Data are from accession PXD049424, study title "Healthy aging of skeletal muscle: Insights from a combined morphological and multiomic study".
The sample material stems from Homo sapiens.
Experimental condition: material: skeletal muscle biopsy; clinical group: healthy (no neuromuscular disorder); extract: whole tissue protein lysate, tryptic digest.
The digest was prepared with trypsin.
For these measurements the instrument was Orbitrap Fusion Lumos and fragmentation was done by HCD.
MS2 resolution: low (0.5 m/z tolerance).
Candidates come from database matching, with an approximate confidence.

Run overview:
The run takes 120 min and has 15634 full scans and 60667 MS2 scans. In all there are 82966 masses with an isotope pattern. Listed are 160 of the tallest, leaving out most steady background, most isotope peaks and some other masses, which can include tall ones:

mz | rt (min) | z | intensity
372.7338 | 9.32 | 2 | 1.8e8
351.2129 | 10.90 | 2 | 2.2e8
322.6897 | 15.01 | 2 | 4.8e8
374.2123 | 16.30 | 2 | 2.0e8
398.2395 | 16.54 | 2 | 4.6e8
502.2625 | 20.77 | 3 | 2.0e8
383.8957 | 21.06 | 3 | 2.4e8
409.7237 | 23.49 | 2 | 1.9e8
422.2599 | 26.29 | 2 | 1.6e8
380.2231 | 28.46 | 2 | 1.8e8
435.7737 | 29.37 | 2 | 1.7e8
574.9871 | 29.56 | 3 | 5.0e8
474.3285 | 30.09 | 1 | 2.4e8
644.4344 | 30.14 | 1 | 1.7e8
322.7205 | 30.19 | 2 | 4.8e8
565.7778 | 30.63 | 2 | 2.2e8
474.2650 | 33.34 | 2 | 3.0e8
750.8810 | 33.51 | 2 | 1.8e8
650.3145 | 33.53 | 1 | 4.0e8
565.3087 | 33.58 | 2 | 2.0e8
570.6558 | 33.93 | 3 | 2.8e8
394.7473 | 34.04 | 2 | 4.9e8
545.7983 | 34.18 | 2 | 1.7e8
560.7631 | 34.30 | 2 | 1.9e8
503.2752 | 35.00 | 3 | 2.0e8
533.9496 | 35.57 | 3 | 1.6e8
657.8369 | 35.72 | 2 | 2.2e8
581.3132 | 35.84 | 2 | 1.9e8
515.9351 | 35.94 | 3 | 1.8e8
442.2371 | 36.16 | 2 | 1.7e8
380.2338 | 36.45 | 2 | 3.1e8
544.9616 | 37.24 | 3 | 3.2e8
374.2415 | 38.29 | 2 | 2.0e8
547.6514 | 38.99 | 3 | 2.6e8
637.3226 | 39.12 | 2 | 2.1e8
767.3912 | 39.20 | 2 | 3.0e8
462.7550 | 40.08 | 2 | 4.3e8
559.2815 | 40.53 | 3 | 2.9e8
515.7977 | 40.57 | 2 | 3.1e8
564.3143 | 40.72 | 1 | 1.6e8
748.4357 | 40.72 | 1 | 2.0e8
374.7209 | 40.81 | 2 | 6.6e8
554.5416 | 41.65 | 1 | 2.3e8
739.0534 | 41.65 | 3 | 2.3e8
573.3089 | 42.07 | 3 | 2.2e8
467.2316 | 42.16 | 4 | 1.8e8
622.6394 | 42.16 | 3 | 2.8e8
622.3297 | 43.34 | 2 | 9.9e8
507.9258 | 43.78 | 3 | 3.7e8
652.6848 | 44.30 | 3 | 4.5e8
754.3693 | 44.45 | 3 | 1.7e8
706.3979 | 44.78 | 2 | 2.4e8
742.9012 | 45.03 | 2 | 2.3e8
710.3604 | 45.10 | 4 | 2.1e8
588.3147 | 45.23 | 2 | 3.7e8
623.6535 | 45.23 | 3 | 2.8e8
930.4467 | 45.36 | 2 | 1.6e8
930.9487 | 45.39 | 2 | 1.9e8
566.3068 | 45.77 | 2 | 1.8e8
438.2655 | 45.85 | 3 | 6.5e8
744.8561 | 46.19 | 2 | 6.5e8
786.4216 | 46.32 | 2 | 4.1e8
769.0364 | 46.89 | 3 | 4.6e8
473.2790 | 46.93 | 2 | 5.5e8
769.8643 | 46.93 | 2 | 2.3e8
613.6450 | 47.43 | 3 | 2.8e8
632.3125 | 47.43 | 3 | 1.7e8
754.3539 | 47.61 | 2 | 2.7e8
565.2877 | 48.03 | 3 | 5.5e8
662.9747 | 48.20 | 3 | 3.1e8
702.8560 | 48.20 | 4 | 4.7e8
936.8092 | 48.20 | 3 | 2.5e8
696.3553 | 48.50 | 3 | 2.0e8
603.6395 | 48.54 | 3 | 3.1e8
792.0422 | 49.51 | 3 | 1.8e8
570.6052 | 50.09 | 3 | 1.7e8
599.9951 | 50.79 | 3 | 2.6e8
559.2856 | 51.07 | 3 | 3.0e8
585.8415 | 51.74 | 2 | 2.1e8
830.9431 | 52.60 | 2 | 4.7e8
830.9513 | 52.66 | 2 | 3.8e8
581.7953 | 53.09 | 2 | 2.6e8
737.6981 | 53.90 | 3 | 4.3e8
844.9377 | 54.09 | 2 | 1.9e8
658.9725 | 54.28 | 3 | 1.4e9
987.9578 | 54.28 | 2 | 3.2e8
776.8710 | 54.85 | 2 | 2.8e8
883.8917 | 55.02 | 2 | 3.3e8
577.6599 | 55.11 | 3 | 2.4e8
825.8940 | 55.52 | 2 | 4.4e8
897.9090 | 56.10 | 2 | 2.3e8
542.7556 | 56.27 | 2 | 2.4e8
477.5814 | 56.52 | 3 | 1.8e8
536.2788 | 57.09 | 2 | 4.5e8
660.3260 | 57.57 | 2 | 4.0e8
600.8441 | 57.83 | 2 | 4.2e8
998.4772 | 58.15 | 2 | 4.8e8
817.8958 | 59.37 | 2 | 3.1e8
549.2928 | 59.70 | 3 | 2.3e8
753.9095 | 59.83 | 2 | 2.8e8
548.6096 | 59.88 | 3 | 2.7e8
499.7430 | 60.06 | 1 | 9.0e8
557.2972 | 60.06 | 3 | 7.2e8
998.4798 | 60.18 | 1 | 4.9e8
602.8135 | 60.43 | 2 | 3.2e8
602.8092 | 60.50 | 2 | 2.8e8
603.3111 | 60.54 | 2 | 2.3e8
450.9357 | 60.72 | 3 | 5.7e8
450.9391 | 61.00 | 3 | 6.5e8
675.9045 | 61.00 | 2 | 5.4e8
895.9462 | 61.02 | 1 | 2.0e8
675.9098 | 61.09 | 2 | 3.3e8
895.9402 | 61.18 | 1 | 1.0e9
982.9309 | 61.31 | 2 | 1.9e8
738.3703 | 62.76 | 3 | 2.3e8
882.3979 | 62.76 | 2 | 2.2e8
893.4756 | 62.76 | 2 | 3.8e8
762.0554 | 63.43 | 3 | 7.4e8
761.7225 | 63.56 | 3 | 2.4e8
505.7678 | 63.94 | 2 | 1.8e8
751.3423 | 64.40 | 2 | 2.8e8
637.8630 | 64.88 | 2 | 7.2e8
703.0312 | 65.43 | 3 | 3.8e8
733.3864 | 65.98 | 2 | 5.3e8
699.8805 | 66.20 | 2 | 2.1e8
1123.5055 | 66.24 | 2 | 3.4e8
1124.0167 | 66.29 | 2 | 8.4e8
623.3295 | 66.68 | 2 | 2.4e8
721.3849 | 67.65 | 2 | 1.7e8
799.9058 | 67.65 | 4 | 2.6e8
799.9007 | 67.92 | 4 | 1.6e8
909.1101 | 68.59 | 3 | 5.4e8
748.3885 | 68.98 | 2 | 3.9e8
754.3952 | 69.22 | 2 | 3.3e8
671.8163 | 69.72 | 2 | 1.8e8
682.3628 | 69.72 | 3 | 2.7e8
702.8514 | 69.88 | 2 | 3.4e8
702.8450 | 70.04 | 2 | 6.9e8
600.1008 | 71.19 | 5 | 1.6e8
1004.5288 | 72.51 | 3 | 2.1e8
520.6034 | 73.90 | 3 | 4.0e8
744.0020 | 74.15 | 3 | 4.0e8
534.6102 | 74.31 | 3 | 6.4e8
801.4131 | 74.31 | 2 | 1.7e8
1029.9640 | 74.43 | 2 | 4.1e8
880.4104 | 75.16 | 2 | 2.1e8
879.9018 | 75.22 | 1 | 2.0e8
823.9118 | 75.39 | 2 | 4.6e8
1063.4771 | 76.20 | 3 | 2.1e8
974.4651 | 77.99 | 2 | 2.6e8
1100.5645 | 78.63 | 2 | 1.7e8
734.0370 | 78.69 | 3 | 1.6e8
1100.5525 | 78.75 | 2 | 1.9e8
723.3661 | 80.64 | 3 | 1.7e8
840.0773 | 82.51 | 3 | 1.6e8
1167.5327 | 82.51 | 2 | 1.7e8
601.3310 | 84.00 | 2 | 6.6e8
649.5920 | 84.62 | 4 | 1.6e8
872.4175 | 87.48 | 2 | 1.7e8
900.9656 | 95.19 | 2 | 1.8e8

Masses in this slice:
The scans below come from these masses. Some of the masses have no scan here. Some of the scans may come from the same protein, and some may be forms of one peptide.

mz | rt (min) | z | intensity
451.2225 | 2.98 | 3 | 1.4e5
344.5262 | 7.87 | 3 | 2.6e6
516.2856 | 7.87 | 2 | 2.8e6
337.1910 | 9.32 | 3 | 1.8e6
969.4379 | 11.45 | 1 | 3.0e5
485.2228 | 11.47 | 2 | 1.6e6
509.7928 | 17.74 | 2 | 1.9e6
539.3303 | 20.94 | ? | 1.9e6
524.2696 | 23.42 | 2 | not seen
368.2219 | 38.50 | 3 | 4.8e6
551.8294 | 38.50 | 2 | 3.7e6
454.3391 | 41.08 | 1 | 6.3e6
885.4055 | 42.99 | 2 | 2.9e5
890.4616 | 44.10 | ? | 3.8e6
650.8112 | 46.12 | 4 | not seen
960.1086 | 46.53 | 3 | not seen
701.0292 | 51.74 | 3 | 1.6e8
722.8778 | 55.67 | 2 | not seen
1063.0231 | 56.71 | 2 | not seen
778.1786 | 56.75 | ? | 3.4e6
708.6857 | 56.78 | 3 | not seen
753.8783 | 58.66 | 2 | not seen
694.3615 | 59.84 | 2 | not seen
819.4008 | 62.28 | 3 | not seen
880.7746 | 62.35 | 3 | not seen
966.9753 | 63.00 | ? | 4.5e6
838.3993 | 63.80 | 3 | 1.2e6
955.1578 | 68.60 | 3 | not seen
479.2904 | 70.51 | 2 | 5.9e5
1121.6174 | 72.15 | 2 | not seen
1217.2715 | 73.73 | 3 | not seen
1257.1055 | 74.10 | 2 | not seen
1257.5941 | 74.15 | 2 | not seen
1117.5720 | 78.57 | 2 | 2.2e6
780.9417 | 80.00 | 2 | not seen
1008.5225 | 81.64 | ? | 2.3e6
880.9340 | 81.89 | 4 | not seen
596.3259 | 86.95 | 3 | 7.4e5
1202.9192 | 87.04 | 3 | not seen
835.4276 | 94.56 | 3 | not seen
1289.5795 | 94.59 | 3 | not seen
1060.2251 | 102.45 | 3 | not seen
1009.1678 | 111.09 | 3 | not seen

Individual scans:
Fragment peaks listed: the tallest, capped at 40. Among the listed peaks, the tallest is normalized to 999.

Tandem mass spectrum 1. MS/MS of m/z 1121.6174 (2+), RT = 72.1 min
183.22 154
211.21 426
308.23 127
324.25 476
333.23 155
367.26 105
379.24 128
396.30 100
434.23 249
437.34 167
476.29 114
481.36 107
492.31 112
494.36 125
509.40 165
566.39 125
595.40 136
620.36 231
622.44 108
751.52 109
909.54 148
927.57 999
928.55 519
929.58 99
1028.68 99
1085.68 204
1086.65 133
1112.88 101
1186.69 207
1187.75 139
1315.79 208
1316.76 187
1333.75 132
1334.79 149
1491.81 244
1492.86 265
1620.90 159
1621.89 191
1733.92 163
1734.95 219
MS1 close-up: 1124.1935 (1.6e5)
Interpreted peaks:
y8	927.57
y8 M+1	928.55
b15-17	1492.86
y3	434.23
y14	1491.81
y5	620.36
b13	1315.79
y11	1186.69
y10	1085.68
y15 M+1	1621.89
b5	509.40
y16	1733.92
y15	1620.90
y2	333.23
b9	909.54
y11 M+1	1187.75
y10 M+1	1086.65
y12	1333.75
b4-17	379.24
b5-17	492.31
b7	751.52
b6	622.44
a5	481.36
prec-18^2+	1112.88
b4	396.30
y9	1028.68
Proposed peptide: GKPLILEGTFTGTPPISVTWK (confidence 90%)
Source protein: Titin (TTN, Q8WZ42)

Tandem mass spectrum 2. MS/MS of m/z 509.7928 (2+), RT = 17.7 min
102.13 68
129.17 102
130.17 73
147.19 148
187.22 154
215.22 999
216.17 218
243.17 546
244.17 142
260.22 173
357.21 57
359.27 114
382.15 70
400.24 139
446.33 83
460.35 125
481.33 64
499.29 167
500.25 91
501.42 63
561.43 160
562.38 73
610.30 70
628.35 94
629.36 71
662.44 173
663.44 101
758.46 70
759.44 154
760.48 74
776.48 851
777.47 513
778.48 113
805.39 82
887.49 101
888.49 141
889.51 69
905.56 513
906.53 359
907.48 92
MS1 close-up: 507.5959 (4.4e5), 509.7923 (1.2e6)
Interpreted peaks:
a2	215.22
y7	776.48
b2	243.17
y8	905.56
y7 M+1	777.47
y8 M+1	906.53
y2	260.22
y6	662.44
y5	561.43
b7	759.44
y1	147.19
y8-17	888.49
y4	460.35
y3	359.27
y1-18	129.17
y8-18	887.49
b7 M+1	760.48
y5 M+1	562.38
y7-18	758.46
y8-17 M+1	889.51
b3	357.21
Proposed peptide: IENTTTVLK (confidence 99%)
Source protein: Titin (TTN, Q8WZ42)

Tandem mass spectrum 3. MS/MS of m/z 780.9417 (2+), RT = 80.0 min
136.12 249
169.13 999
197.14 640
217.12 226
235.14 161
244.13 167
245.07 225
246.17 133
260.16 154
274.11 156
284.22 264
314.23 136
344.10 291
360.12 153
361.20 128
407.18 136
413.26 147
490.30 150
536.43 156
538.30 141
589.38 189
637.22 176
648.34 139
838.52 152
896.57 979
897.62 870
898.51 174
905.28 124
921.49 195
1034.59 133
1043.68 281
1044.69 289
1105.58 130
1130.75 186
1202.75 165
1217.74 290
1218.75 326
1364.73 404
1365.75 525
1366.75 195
Interpreted peaks:
a2	169.13
y8	896.57
b2	197.14
y12	1364.73
b3	344.10
y11	1217.74
y9	1043.68
y5	589.38
y10	1130.75
y2	260.16
y4	490.30
b4-18	413.26
b6-17	648.34
Proposed peptide: PVFSSFPPIVETLK (confidence 99%)
Source protein: Titin (TTN, Q8WZ42)

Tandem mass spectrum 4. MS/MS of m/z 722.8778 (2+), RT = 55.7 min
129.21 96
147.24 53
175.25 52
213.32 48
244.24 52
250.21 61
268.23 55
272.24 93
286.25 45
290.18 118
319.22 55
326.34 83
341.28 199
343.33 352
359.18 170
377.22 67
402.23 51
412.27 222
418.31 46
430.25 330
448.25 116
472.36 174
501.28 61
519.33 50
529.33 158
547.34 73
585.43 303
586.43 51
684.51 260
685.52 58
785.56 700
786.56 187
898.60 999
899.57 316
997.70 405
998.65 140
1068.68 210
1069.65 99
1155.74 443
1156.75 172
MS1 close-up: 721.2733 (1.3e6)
Interpreted peaks:
y8	898.60
y7	785.56
y11	1155.74
y9	997.70
y3	343.33
b4-18	430.25
y8 M+1	899.57
y5	585.43
y6	684.51
y10	1068.68
y7 M+1	786.56
y4	472.36
y11 M+1	1156.75
b3-18	359.18
b5-18	529.33
y9 M+1	998.65
b2	290.18
b4	448.25
y10 M+1	1069.65
b2-18	272.24
y3-17	326.34
b5	547.34
b3	377.22
y6 M+1	685.52
y1	175.25
y5 M+1	586.43
a5	519.33
Proposed peptide: EC(+57.02)SAVLTVLEPAR (confidence 99%)
Source protein: Titin (TTN, Q8WZ42)

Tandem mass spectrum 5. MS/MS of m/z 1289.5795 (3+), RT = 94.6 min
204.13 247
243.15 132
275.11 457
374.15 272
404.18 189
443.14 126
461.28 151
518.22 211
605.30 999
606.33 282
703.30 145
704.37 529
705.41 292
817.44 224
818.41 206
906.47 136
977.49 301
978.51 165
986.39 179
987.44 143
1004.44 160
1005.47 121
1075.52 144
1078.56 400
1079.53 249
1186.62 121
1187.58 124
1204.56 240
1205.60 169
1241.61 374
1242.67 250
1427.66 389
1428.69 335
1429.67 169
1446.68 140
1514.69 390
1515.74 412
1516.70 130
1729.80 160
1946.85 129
Interpreted peaks:
y6	605.30
y7	704.37
b2 or y3	275.11
y28-18^2+	1515.74
y10	1078.56
y14	1514.69
y13	1427.66
y11	1241.61
y13 M+1	1428.69
y9	977.49
y7 M+1	705.41
y6 M+1	606.33
b3	374.15
y11 M+1	1242.67
y10 M+1	1079.53
y2	204.13
b11	1204.56
y8	817.44
y5	518.22
y4	404.18
b9-18	986.39
b11 M+1	1205.60
y9 M+1	978.51
y16	1729.80
b9	1004.44
b4	461.28
b6	703.30
b10	1075.52
b13	1446.68
b4-18	443.14
b11-17	1187.58
b9 M+1	1005.47
Proposed peptide: C(+57.02)NVSLEDSVAELELFDVDTSQSGEYTC(+57.02)IVSNEAGK as its M+1 isotope (confidence 85%)
Source protein: Titin (TTN, Q8WZ42)

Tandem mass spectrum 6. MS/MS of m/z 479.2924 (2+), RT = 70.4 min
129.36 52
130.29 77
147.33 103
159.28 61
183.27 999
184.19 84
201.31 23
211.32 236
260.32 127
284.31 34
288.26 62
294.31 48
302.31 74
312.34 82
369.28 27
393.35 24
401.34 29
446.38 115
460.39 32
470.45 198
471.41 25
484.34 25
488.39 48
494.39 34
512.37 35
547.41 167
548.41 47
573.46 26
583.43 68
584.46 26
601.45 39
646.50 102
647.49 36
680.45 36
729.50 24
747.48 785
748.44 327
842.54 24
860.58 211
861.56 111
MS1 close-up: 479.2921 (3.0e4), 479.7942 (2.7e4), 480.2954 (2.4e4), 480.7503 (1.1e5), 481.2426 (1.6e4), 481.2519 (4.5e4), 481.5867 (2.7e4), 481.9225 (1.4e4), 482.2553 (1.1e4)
Interpreted peaks:
a2	183.27
y6	747.48
y6 M+1	748.44
b2	211.32
y7	860.58
prec-18^2+	470.45
y4	547.41
y2	260.32
y3	446.38
y7 M+1	861.56
y1	147.33
y5	646.50
b3	312.34
y1-17	130.29
immonium W	159.28
b3-18	294.31
y4 M+1	548.41
y5 M+1	647.49
b6-18	680.45
b5	512.37
b5-18	494.39
a3	284.31
b4-18	393.35
y6-18	729.50
y7-18	842.54
Proposed peptide: PITVTWLK (confidence 99%)
Source protein: Titin (TTN, Q8WZ42)

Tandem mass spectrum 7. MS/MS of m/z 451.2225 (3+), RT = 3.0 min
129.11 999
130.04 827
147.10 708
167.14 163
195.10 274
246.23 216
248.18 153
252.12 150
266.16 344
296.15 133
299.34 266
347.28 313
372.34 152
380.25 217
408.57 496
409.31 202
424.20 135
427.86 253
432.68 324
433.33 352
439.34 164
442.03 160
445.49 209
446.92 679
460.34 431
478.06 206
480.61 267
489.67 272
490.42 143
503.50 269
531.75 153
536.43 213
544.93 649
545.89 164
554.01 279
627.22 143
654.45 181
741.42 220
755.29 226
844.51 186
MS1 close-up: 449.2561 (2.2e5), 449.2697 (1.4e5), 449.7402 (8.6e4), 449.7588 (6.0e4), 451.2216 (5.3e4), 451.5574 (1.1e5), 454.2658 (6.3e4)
Interpreted peaks:
b2	129.11
y1	147.10
b9^2+	446.92
b11-18^2+	544.93
y11^3+	408.57
y4	460.34
b3	266.16
y3	347.28
b11^2+	554.01
b10^2+	503.50
y5^2+	299.34
y12^3+	427.86
b8	755.29
y7	741.42
b4	380.25
y2	246.23
prec-18^3+	445.49
y8	844.51
y6	654.45
b3-18 or y7^3+	248.18
Proposed peptide: AGHNQCSGHLTVK (confidence 99%)
Source protein: Titin (TTN, Q8WZ42)

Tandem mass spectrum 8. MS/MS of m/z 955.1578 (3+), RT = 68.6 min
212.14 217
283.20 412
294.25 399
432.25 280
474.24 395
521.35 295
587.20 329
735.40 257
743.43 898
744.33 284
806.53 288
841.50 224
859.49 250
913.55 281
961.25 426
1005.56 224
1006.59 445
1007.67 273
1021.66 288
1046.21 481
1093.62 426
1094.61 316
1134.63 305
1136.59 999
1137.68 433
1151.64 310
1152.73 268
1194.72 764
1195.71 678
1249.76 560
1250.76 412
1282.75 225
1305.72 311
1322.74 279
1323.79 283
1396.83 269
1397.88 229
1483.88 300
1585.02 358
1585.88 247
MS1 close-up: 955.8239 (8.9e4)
Interpreted peaks:
y10	1136.59
y11	1249.76
y10 M+1	1137.68
y11 M+1	1250.76
b3-18	283.20
y2	294.25
y14	1585.02
b11	1151.64
b11-17	1134.63
y13	1483.88
y4	521.35
y9	1021.66
y7	806.53
y12	1396.83
b11 M+1	1152.73
y6	735.40
y14 M+1	1585.88
y12 M+1	1397.88
b8	841.50
Proposed peptide: DGKPLKDSPNVQTSFLDNTATLNIFK (confidence 90%)
Source protein: Titin (TTN, Q8WZ42)

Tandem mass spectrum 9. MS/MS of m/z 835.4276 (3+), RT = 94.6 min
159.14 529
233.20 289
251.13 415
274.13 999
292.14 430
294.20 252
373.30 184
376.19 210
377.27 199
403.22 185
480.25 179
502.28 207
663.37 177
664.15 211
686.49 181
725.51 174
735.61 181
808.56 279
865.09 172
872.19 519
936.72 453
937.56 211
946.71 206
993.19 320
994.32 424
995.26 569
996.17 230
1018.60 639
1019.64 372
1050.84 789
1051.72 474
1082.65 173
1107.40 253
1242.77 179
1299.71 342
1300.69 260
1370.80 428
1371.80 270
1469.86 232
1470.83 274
Interpreted peaks:
b3-18	274.13
y18^2+	1050.84
y8	1018.60
immonium W	159.14
y15^2+	872.19
y16^2+	936.72
b3	292.14
y12	1370.80
y8 M+1	1019.64
y11	1299.71
y17^2+	993.19
y6	808.56
y12 M+1	1371.80
y11 M+1	1300.69
y19^2+	1107.40
y2	294.20
y13	1469.86
b5-18	502.28
y13^2+	735.61
y10	1242.77
y3	480.25
Proposed peptide: GSFIDLEC(+57.02)IVAGSHPISIQWFK (confidence 99%)
Source protein: Titin (TTN, Q8WZ42)

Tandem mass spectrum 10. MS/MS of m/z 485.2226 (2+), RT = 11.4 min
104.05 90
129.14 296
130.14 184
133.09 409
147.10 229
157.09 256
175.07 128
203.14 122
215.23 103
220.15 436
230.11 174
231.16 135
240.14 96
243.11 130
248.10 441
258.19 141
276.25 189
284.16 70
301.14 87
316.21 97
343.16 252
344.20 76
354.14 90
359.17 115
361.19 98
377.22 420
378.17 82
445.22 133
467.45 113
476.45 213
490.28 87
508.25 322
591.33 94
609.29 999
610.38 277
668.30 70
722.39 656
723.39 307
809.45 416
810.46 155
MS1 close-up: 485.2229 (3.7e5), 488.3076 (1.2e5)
Interpreted peaks:
y5	609.29
y6	722.39
b2	248.10
a2	220.15
y3	377.22
y7	809.45
a1	133.09
y4	508.25
y6 M+1	723.39
y1-18	129.14
y5 M+1	610.38
b3-18	343.16
y1	147.10
prec-18^2+	476.45
y2	276.25
b2-18	230.11
y7 M+1	810.46
y2-18	258.19
y3-18	359.17
b3	361.19
y5-18	591.33
immonium M	104.05
y4-18	490.28
y3 M+1	378.17
Proposed peptide: C(+57.02)SITMTEK (confidence 99%)
Source protein: Titin (TTN, Q8WZ42)

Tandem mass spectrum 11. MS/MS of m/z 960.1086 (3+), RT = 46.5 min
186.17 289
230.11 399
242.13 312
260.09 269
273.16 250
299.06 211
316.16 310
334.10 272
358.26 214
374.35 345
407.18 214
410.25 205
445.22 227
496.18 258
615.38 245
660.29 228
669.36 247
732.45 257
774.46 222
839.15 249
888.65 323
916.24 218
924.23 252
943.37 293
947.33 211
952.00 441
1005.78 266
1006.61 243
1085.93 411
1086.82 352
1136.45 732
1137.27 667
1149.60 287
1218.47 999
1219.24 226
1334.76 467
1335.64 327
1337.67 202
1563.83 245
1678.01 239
Interpreted peaks:
y20^2+	1136.45
y12	1334.76
y19^2+	1085.93
y3	374.35
y12 M+1	1335.64
y16^2+	888.65
b3-18 or y2-18	242.13
y10	1149.60
b3	260.09
y18^2+	1005.78
y17^2+	924.23
y15^2+	839.15
y6-17	669.36
y5	615.38
b5	445.22
b4-18	299.06
Proposed peptide: GDSGQYTC(+57.02)YAVNEVGKDSC(+57.02)TAQLNIK (confidence 99%)
Source protein: Titin (TTN, Q8WZ42)

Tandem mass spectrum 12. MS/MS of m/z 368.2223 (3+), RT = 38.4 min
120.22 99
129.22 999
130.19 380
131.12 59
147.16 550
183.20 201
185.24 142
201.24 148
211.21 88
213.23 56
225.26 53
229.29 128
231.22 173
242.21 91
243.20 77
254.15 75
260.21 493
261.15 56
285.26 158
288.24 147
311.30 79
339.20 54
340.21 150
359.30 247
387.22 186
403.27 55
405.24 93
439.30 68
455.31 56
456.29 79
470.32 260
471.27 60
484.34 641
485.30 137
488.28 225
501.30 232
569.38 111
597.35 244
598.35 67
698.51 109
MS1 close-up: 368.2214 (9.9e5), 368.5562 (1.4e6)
Interpreted peaks:
y1-18	129.22
y1	147.16
y2	260.21
y3	359.30
b5-18	597.35
y4	488.28
b3-18	387.22
y6	698.51
immonium F	120.22
b3	405.24
y2-18	242.21
Proposed peptide: EFKPIEVLK (confidence 99%)
Source protein: Titin (TTN, Q8WZ42)

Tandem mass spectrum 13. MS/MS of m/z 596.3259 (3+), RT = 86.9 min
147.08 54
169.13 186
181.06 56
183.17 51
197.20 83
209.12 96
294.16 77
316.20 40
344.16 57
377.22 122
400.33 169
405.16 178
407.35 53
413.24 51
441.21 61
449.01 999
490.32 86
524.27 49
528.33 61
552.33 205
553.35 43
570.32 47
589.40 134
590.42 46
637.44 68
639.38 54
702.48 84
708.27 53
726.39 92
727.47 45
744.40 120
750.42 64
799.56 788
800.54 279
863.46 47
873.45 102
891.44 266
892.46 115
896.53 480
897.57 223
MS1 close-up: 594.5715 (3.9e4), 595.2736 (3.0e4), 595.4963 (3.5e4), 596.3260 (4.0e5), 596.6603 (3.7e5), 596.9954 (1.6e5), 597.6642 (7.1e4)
Against scan 3, the neutral mass is about 226.09 Da heavier. Recurring here: that scan's y4, y5 and y8. Moved by the same mass: that scan's b3 to 570.32 (b5 here).
Interpreted peaks:
y8^2+	449.01
y7	799.56
y8	896.53
y7 M+1	800.54
b8	891.44
y8 M+1	897.57
b5-18	552.33
b4-18	405.16
y7^2+	400.33
y5	589.40
b7	744.40
b8 M+1	892.46
b8-18	873.45
b2-18	209.12
b7-18	726.39
y4	490.32
y6	702.48
y3-17	344.16
b6-18	639.38
y1	147.08
b5	570.32
y5 M+1	590.42
b7-18 M+1	727.47
b5-18 M+1	553.35
Proposed peptide: EPPVFSSFPPIVETLK (confidence 99%)
Source protein: Titin (TTN, Q8WZ42)

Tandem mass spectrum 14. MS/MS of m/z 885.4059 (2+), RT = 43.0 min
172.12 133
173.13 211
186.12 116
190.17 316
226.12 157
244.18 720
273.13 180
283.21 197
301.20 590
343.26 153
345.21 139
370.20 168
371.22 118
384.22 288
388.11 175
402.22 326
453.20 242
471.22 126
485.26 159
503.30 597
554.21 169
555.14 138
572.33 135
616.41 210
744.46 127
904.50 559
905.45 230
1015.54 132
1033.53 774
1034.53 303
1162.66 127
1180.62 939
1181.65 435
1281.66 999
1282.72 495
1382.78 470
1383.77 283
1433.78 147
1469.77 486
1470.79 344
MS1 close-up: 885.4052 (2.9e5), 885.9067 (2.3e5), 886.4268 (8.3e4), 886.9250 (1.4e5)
Interpreted peaks:
y11	1281.66
y10	1180.62
y9	1033.53
y2	244.18
y5	503.30
b3	301.20
y8	904.50
y11 M+1	1282.72
y13	1469.77
y12	1382.78
y10 M+1	1181.65
y13 M+1	1470.79
y4	402.22
y9 M+1	1034.53
y4-18	384.22
y12 M+1	1383.77
y8^2+	453.20
y8 M+1	905.45
b2	173.13
y6	616.41
b3-18	283.21
a3	273.13
b4	388.11
b4-18	370.20
y5-18	485.26
y2-18	226.12
y3	345.21
b6-18	572.33
y9-18	1015.54
y7	744.46
y10-18	1162.66
b5-18	471.22
Proposed peptide: N(+0.98)GQSTTFEC(+57.02)QITGTPK (confidence 95%)
Source protein: Titin (TTN, Q8WZ42)

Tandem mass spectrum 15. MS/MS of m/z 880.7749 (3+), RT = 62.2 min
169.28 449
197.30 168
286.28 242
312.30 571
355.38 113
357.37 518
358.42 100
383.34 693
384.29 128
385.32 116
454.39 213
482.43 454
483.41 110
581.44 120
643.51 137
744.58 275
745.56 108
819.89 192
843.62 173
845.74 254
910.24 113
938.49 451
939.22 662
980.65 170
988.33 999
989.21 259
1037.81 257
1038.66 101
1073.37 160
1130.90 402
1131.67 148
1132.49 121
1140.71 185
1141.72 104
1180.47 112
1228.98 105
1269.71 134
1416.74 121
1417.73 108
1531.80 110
Interpreted peaks:
y18^2+	988.33
b8^2+	383.34
y3	357.37
y17^2+	938.49
y21^2+	1130.90
y7	744.58
y19^2+	1037.81
y15^2+	845.74
y23^3+	819.89
y10	1140.71
y8	843.62
y9	980.65
y20^2+	1073.37
y6	643.51
y11	1269.71
y12	1416.74
y16^2+	910.24
y22^2+	1180.47
y13	1531.80
y7 M+1	745.56
y12 M+1	1417.73
y23^2+	1228.98
y10 M+1	1141.72
y3 M+1	358.42
Proposed peptide: LAPVDAVVGESADFEC(+57.02)HVTGTQPIK (confidence 99%)
Source protein: Titin (TTN, Q8WZ42)

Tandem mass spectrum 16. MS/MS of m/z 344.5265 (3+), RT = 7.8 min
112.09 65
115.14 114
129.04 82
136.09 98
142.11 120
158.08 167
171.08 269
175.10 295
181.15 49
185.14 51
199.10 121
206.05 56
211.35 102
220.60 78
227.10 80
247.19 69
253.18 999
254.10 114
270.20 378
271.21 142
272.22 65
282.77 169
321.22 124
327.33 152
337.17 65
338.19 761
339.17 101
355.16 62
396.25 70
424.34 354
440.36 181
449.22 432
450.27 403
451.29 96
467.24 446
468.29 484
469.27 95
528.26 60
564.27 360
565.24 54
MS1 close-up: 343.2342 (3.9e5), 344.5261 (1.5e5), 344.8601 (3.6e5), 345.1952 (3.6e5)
Interpreted peaks:
b2-17	253.18
y2	338.19
b4	468.29
y3	467.24
y3-18	449.22
b2	270.20
y4	564.27
y1	175.10
y4^2+	282.77
y1-17	158.08
immonium Y	136.09
b4 M+1	469.27
Proposed peptide: LRPTPEYR (confidence 99%)
Source protein: Titin (TTN, Q8WZ42)

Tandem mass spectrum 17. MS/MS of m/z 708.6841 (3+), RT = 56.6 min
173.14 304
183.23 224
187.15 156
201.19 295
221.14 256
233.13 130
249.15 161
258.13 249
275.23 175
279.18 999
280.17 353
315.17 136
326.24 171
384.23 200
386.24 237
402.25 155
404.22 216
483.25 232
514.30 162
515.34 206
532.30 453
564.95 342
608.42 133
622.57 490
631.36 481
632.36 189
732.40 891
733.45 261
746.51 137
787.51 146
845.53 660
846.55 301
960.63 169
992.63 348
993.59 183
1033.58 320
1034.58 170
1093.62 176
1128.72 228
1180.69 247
Interpreted peaks:
y6	732.40
y7	845.53
y5	631.36
y4	532.30
y8	992.63
a2	173.14
y7 M+1	846.55
b2	201.19
y6 M+1	733.45
y10	1180.69
y3-18	386.24
b5-18	483.25
y3	404.22
y4-17	515.34
b4-18	384.23
y5 M+1	632.36
y8 M+1	993.59
y9	1093.62
y2	275.23
y4-18	514.30
b4	402.25
b3	315.17
Proposed peptide: AENSVGEVSASTFLTVQEQK (confidence 99%)
Source protein: Titin (TTN, Q8WZ42)

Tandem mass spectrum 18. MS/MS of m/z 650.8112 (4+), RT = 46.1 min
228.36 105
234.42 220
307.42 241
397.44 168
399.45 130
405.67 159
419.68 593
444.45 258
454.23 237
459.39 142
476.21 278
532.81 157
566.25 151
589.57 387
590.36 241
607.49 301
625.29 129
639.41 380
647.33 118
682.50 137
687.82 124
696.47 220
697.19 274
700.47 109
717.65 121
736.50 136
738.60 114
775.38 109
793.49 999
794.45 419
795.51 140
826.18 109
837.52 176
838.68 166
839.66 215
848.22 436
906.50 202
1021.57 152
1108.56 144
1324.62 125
Interpreted peaks:
y6	793.49
b7^2+	419.68
b15^2+	848.22
y6 M+1	794.45
b10^2+	589.57
y4	607.49
b8^2+	476.21
y3	444.45
b12^2+	696.47
y7	906.50
b7	837.52
y6^2+	397.44
y8	1021.57
y9	1108.56
b6-18	682.50
y5	736.50
b3	399.45
y11	1324.62
b6	700.47
y14^2+	826.18
y6-18	775.38
Proposed peptide: NFHTSIHILNVDTSDIGEYHC(+57.02)K (confidence 99%)
Source protein: Titin (TTN, Q8WZ42)

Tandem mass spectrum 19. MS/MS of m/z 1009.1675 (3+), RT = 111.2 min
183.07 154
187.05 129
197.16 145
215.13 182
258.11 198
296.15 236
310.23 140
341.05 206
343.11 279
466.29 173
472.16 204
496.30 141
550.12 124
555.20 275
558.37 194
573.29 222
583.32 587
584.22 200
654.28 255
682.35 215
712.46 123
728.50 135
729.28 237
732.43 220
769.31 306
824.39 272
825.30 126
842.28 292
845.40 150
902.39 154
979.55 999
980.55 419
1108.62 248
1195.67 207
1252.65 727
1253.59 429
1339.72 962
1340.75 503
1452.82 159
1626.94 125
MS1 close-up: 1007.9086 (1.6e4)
Interpreted peaks:
y8	979.55
y12	1339.72
y11	1252.65
y4	583.32
y12 M+1	1340.75
y11 M+1	1253.59
y8 M+1	980.55
y6	769.31
b3	343.11
b5-18 or y9^2+	555.20
b8-18	824.39
b6-18	654.28
y9	1108.62
b7	729.28
b5	573.29
y5	682.35
y10	1195.67
b4	472.16
y4 M+1	584.22
b2	215.13
y13	1452.82
b2-18	197.16
y3	496.30
y2	310.23
a2	187.05
b8-18 M+1	825.30
y15	1626.94
Proposed peptide: DVQETVGLPVVFDCAISGSEPISVSWYK (confidence 99%)
Source protein: Titin (TTN, Q8WZ42)

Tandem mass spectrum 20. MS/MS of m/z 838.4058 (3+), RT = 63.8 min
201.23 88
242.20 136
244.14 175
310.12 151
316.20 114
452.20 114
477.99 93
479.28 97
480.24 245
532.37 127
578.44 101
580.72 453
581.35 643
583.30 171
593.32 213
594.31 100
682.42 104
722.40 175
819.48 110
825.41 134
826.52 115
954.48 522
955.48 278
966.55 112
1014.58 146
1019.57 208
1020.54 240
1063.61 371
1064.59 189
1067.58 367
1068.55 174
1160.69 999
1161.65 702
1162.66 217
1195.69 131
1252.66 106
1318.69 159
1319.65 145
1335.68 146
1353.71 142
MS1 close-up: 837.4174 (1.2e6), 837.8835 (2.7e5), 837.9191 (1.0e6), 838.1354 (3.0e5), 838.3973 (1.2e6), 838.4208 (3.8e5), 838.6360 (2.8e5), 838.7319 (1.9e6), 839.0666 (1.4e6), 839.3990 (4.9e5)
Interpreted peaks:
y9	1160.69
y9 M+1	1161.65
b9	954.48
y9^2+	580.72
y8	1063.61
b10	1067.58
b9 M+1	955.48
b5	480.24
b6	593.32
y8 M+1	1064.59
b3	244.14
b7	722.40
b10 M+1	1068.55
y4	583.30
y11	1318.69
y2	310.12
b13-18	1335.68
y11 M+1	1319.65
b13	1353.71
b8	825.41
b11	1195.69
y8^2+	532.37
y7	966.55
y6	819.48
b12	1252.66
y5	682.42
b6 M+1	594.31
y3-17	479.28
b9^2+	477.99
Proposed peptide: GADVHLECELQGTPPFHVSWYK (confidence 99%)
Source protein: Titin (TTN, Q8WZ42)

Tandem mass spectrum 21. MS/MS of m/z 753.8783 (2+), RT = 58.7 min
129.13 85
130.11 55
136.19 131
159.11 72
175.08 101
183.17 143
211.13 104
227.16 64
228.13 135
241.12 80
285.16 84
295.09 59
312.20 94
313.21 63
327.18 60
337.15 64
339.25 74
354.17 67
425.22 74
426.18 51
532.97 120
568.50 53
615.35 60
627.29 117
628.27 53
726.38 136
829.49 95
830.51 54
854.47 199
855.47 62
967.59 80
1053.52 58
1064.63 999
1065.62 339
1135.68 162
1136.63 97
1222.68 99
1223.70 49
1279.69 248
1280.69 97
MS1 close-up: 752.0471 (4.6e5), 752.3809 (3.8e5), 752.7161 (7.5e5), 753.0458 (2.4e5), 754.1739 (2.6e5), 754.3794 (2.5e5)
Interpreted peaks:
y8	1064.63
y8 M+1	1065.62
y11	1279.69
y6	854.47
y9	1135.68
y5	726.38
b2	228.13
immonium Y	136.19
y8^2+	532.97
y4	627.29
b2-17	211.13
y1	175.08
y10	1222.68
y9 M+1	1136.63
y11 M+1	1280.69
b3	285.16
y7	967.59
b5-18	425.22
immonium W	159.11
b4-18	354.17
y6 M+1	855.47
y4 M+1	628.27
y9^2+	568.50
y10 M+1	1223.70
Proposed peptide: LNGSAPIQVCWYR (confidence 99%)
Source protein: Titin (TTN, Q8WZ42)

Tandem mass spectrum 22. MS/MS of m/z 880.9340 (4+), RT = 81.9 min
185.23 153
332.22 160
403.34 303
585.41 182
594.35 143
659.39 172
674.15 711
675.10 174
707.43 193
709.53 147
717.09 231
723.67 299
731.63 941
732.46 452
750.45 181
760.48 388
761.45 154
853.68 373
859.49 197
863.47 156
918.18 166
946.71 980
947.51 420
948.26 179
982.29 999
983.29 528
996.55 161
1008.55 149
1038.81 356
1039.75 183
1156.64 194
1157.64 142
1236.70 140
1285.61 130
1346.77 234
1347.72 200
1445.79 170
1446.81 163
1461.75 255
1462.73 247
Interpreted peaks:
y18^2+	982.29
y17^2+	946.71
b12^2+	674.15
y7	760.48
y15^2+	853.68
y19^2+	1038.81
y3	403.34
b13^2+	723.67
b12	1346.77
y12^2+	717.09
b12 M+1	1347.72
y8	859.49
y10	1156.64
b6	707.43
y5-17	585.41
y6	659.39
b13	1445.79
y16^2+	918.18
b13 M+1	1446.81
y9	996.55
b3	332.22
y7 M+1	761.45
b2	185.23
b5	594.35
y10 M+1	1157.64
y23-18^2+	1236.70
y11	1285.61
Proposed peptide: SPFFDIKPVSIDVIAGESADFEC(+57.02)HVTGAQPMR (confidence 90%)
Source protein: Titin (TTN, Q8WZ42)

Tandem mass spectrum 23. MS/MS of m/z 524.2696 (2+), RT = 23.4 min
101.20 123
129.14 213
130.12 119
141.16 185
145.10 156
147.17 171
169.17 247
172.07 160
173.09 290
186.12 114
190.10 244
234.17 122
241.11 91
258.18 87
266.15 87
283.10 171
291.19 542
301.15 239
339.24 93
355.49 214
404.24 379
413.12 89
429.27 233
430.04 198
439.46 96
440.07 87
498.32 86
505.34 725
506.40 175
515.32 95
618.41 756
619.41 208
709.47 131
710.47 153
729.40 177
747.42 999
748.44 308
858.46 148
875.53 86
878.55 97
Interpreted peaks:
y7	747.42
y6	618.41
y5	505.34
y3	291.19
y4	404.24
y7 M+1	748.44
b2	173.09
b3	301.15
y1-18	129.14
y6 M+1	619.41
y7-18 or a7	729.40
y5 M+1	506.40
b3-18	283.10
y1	147.17
a2	145.10
y8-17	858.46
y2	234.17
b4-17	413.12
y8	875.53
Proposed peptide: DGQELTLGSK (confidence 99%)
Source protein: Titin (TTN, Q8WZ42)

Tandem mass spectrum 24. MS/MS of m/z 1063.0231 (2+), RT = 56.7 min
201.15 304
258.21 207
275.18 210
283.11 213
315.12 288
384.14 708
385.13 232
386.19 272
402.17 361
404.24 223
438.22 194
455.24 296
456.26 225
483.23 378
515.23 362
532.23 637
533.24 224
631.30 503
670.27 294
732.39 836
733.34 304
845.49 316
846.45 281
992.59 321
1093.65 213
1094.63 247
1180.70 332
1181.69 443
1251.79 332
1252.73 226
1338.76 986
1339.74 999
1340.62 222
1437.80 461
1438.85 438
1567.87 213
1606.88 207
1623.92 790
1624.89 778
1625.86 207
Interpreted peaks:
y12 M+1	1339.74
y12	1338.76
y6	732.39
y15	1623.92
y15 M+1	1624.89
b4-18	384.14
y4	532.23
y5	631.30
y13	1437.80
y13 M+1	1438.85
b5-18	483.23
b4	402.17
y11	1251.79
y10	1180.70
y8	992.59
y7	845.49
b2	201.15
y6 M+1	733.34
b7-17	670.27
b3	315.12
y3-18	386.19
y11 M+1	1252.73
y4 M+1	533.24
y3	404.24
y9	1093.65
y2	275.18
y2-17	258.21
y15-17	1606.88
Proposed peptide: AENSVGEVSASTFLTVQEQK as its M+1 isotope (confidence 80%)
Source protein: Titin (TTN, Q8WZ42), if the peptide is right

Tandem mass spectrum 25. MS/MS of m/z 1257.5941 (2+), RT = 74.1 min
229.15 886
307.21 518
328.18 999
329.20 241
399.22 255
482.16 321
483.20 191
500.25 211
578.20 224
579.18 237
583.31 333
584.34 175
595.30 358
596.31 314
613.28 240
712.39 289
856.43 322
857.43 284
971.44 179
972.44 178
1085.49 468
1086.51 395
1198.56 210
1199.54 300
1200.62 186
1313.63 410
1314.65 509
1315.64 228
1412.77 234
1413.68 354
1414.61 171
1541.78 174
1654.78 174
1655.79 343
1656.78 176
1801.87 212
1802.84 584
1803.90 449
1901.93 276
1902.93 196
Interpreted peaks:
b3	328.18
b2	229.15
y15	1802.84
y2	307.21
y11	1314.65
y15 M+1	1803.90
y9	1086.51
b6-18	595.30
y12	1413.68
y14	1655.79
y4	583.31
y7	856.43
y10	1199.54
y5 or b7	712.39
y16	1901.93
b4	399.22
b6	613.28
b5	500.25
y16 M+1	1902.93
y8	971.44
y14 M+1	1656.78
y13	1541.78
y12 M+1	1414.61
Proposed peptide: NNVATLVFNQVDIN(+0.98)DSGEYIC(+57.02)K (confidence 70%) / NNVATLVFNQ(+0.98)VDINDSGEYIC(+57.02)K (confidence 5%)
Source protein: Titin (TTN, Q8WZ42), if the peptide is right

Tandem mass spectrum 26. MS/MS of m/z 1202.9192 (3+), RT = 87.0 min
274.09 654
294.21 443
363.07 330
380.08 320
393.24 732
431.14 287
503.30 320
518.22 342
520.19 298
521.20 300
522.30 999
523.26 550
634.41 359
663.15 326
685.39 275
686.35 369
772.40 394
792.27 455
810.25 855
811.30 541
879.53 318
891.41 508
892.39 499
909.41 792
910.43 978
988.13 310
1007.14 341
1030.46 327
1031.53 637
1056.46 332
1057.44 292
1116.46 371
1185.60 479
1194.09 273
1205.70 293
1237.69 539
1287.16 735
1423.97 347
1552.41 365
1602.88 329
Interpreted peaks:
b3-18	274.09
y8	891.41
b15^2+ or y13^2+	792.27
y6	634.41
y3	363.07
y5	521.20
b5	520.19
b11	1205.70
Proposed peptide: GSFIDLEC(+57.02)IVAGSHPISIQWFKDDQEISASEK (confidence 90%)
Source protein: Titin (TTN, Q8WZ42)

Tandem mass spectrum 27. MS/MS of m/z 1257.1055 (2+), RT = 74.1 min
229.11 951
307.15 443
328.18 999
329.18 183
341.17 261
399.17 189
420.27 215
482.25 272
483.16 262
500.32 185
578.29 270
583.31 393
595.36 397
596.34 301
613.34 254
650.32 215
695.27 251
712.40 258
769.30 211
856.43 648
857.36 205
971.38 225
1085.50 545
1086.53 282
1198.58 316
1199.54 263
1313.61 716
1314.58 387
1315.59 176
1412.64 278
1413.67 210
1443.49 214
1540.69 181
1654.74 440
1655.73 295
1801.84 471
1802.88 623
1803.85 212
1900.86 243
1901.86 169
Interpreted peaks:
b3	328.18
b2	229.11
y11	1313.61
y7	856.43
y15 M+1	1802.88
y9	1085.50
y15	1801.84
y2	307.15
y14	1654.74
b6-18	595.36
y4	583.31
y11 M+1	1314.58
y10	1198.58
y14 M+1	1655.73
y9 M+1	1086.53
y12	1412.64
b5-18	482.25
y10 M+1	1199.54
y5 or b7	712.40
b6	613.34
y5-17 or b7-17	695.27
y16	1900.86
y8	971.38
y3	420.27
y6	769.30
y12 M+1	1413.67
y7 M+1	857.36
b4	399.17
b5	500.32
y13	1540.69
y16 M+1	1901.86
Proposed peptide: NNVATLVFNQVDINDSGEYIC(+57.02)K (confidence 99%)
Source protein: Titin (TTN, Q8WZ42)

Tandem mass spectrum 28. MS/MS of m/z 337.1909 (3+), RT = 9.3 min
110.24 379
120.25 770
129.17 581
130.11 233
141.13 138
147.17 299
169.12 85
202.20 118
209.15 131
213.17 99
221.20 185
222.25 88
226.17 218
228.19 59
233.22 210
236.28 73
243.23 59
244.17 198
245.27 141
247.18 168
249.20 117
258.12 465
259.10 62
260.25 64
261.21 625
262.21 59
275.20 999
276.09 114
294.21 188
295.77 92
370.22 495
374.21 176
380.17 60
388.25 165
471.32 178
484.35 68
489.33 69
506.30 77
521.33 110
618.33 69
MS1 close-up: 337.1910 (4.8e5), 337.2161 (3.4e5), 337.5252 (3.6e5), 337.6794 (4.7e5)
Interpreted peaks:
b2	275.20
immonium F	120.25
y2	261.21
y1-18	129.17
b3-18	370.22
immonium H	110.24
y1	147.17
y2-17	244.17
b4-18	471.32
y3	374.21
a2	247.18
b3	388.25
y4	521.33
b4-18^2+	236.28
b5-18	618.33
b4	489.33
y2-18	243.23
Proposed peptide: HHITFINK (confidence 99%)
Source protein: Titin (TTN, Q8WZ42)

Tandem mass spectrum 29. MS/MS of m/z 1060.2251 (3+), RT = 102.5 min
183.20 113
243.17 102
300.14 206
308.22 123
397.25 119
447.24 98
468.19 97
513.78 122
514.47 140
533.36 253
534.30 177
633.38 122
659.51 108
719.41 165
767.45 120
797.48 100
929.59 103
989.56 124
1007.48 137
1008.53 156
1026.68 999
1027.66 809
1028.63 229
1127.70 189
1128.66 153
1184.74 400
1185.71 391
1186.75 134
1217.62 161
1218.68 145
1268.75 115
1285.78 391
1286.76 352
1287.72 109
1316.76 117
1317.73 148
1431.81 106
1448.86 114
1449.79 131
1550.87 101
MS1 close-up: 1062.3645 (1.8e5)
Interpreted peaks:
y9	1026.68
y9 M+1	1027.66
y11	1184.74
y12	1285.78
y12 M+1	1286.76
y4	533.36
b3	300.14
y10	1127.70
y6	719.41
b12	1217.62
y10 M+1	1128.66
b12 M+1	1218.68
b10	1007.48
y9^2+	513.78
b6	633.38
b13	1316.76
y12-17	1268.75
y13	1448.86
y8	929.59
y2-17	243.17
b4	447.24
Proposed peptide: LADFSVETGSPIVLEATYTGTPPISVSWIK (confidence 99%)
Source protein: Titin (TTN, Q8WZ42)

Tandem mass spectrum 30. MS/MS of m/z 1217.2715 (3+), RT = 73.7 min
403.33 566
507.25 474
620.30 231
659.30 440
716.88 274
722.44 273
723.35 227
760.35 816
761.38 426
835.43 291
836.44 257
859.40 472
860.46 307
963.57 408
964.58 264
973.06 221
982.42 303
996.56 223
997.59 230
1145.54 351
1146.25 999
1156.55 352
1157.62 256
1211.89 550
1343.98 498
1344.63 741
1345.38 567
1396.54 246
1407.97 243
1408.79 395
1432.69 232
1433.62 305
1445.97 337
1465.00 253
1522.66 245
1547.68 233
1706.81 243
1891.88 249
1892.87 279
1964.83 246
Interpreted peaks:
y7	760.35
y3	403.33
y25^2+	1343.98
y8	859.40
y6	659.30
y7 M+1	761.38
b8	963.57
y10	1156.55
y21^2+	1145.54
y8 M+1	860.46
y18^2+	982.42
b7	835.43
y17 M+1	1892.87
y12^2+	716.88
b6	722.44
b8 M+1	964.58
y10 M+1	1157.62
y17	1891.88
y26^2+	1407.97
y13	1547.68
y12	1432.69
b27^3+	997.59
y9	996.56
Proposed peptide: KSPFFDIKPVSIDVIAGESADFEC(+57.02)HVTGAQPMR as its M+1 isotope (confidence 75%)
Source protein: Titin (TTN, Q8WZ42), if the peptide is right

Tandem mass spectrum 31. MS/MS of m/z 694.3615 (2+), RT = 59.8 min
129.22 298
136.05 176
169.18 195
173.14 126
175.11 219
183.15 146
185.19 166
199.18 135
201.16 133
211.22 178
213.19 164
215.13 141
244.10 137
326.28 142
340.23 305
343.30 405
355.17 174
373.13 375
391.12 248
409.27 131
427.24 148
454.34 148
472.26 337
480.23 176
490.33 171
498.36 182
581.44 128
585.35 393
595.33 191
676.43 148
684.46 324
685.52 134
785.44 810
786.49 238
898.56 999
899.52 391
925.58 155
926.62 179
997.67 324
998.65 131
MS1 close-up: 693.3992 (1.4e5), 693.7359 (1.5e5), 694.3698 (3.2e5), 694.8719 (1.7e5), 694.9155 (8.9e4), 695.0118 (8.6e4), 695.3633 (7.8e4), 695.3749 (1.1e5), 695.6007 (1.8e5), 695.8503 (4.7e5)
Against scan 4, the neutral mass is about 57.03 Da lighter. Recurring here: that scan's y1, y3, y4, y5, y6, y7, y8 and y9. Shifted by that mass: scan 4's b4 to 391.12.
Interpreted peaks:
y8	898.56
y7	785.44
y3	343.30
y5	585.35
y8 M+1	899.52
b4-18	373.13
y4	472.26
y6	684.46
y9	997.67
b4	391.12
y7 M+1	786.49
y1	175.11
b5 or y9-18^2+	490.33
y4-18	454.34
y3-17	326.28
b2-18	215.13
y9 M+1	998.65
Proposed peptide: ECSAVLTVLEPAR (confidence 90%)
Source protein: Titin (TTN, Q8WZ42)

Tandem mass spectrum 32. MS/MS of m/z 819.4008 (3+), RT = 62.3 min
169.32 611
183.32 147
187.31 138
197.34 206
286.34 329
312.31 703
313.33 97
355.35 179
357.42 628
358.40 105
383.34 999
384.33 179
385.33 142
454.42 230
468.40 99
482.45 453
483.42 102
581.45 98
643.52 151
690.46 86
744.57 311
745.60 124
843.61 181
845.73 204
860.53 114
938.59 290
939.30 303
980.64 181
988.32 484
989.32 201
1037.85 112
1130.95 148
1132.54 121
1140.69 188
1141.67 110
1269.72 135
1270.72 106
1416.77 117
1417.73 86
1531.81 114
Against scan 15, this peptide measures about 184.12 Da lighter. Recurring here: scan 15's y11, y12, y13, y15^2+, y17^2+, y18^2+, y19^2+ and y21^2+.
Interpreted peaks:
b4	383.34
b3	312.31
y3	357.42
a2	169.32
y18^2+	988.32
b5	482.45
y7	744.57
y17^2+	938.59
a5	454.42
b2	197.34
y15^2+	845.73
y10	1140.69
y9	980.64
y8	843.61
b4 M+1	384.33
a4	355.35
y6	643.52
y21^2+	1130.95
y11	1269.72
y7 M+1	745.60
y12	1416.77
y13	1531.81
y19^2+	1037.85
y10 M+1	1141.67
y11 M+1	1270.72
y3 M+1	358.40
b5 M+1	483.42
y4-17	468.40
b6	581.45
y12 M+1	1417.73
Proposed peptide: PVDAVVGESADFEC(+57.02)HVTGTQPIK (confidence 99%)
Source protein: Titin (TTN, Q8WZ42)

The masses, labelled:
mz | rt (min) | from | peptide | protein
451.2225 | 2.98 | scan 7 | AGHNQCSGHLTVK | TTN
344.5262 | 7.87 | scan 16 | LRPTPEYR | TTN
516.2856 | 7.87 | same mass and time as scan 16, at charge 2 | LRPTPEYR | TTN
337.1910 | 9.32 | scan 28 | HHITFINK | TTN
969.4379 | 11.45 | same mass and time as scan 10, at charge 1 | C(+57.02)SITMTEK | TTN
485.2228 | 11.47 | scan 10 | C(+57.02)SITMTEK | TTN
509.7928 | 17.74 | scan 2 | IENTTTVLK | TTN
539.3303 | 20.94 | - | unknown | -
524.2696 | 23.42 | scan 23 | DGQELTLGSK | TTN
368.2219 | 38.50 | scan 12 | EFKPIEVLK | TTN
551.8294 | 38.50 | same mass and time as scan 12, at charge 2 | EFKPIEVLK | TTN
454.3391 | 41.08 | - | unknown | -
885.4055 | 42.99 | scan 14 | N(+0.98)GQSTTFEC(+57.02)QITGTPK | TTN
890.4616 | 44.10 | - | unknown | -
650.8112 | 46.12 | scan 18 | NFHTSIHILNVDTSDIGEYHC(+57.02)K | TTN
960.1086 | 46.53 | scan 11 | GDSGQYTC(+57.02)YAVNEVGKDSC(+57.02)TAQLNIK | TTN
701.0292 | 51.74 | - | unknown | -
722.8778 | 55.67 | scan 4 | EC(+57.02)SAVLTVLEPAR | TTN
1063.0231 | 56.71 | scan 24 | AENSVGEVSASTFLTVQEQK as its M+1 isotope (uncertain) | TTN, if the peptide is right
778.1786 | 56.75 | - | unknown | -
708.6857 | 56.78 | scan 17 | AENSVGEVSASTFLTVQEQK | TTN
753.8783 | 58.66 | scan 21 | LNGSAPIQVCWYR | TTN
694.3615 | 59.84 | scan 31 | ECSAVLTVLEPAR | TTN
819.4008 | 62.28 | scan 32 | PVDAVVGESADFEC(+57.02)HVTGTQPIK | TTN
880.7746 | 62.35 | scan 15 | LAPVDAVVGESADFEC(+57.02)HVTGTQPIK | TTN
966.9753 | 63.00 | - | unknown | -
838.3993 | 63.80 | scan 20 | GADVHLECELQGTPPFHVSWYK | TTN
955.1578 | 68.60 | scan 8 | DGKPLKDSPNVQTSFLDNTATLNIFK | TTN
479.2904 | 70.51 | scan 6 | PITVTWLK | TTN
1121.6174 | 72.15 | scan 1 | GKPLILEGTFTGTPPISVTWK | TTN
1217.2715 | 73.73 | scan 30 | KSPFFDIKPVSIDVIAGESADFEC(+57.02)HVTGAQPMR as its M+1 isotope (uncertain) | TTN, if the peptide is right
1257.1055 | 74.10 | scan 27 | NNVATLVFNQVDINDSGEYIC(+57.02)K | TTN
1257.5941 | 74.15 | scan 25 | NNVATLVFNQVDIN(+0.98)DSGEYIC(+57.02)K (uncertain) | TTN, if the peptide is right
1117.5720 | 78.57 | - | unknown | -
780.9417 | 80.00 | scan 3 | PVFSSFPPIVETLK | TTN
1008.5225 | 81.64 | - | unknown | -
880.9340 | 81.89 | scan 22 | SPFFDIKPVSIDVIAGESADFEC(+57.02)HVTGAQPMR | TTN
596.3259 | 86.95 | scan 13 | EPPVFSSFPPIVETLK | TTN
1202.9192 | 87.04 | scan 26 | GSFIDLEC(+57.02)IVAGSHPISIQWFKDDQEISASEK | TTN
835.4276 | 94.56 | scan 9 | GSFIDLEC(+57.02)IVAGSHPISIQWFK | TTN
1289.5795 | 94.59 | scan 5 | C(+57.02)NVSLEDSVAELELFDVDTSQSGEYTC(+57.02)IVSNEAGK as its M+1 isotope | TTN
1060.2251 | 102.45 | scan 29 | LADFSVETGSPIVLEATYTGTPPISVSWIK | TTN
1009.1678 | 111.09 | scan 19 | DVQETVGLPVVFDCAISGSEPISVSWYK | TTN

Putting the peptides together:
- Scans 1, 2, 3, 4, 5, 6, 7, 8, 9, 10, 11, 12, 13, 14, 15, 16, 17, 18, 19, 20, 21, 22, 23, 26, 27, 28, 29, 31 and 32: 28 peptides of Titin (TTN, Q8WZ42). These scans cover residues 5325-5333, 5441-5448, 5542-5551, 5616-5647, 5680-5692, 5802-5817, 5981-5989, 6442-6457, 6496-6517, 7046-7053, 7125-7137, 7197-7228, 7561-7573, 7618-7625, 7860-7889, 7900-7907, 8340-8361, 8748-8782, 8809-8829, 8940-8981, 8992-9045, 9086-9110 and 9145-9170 of its 34350 residues. Scans 24, 25 and 30 may belong here too.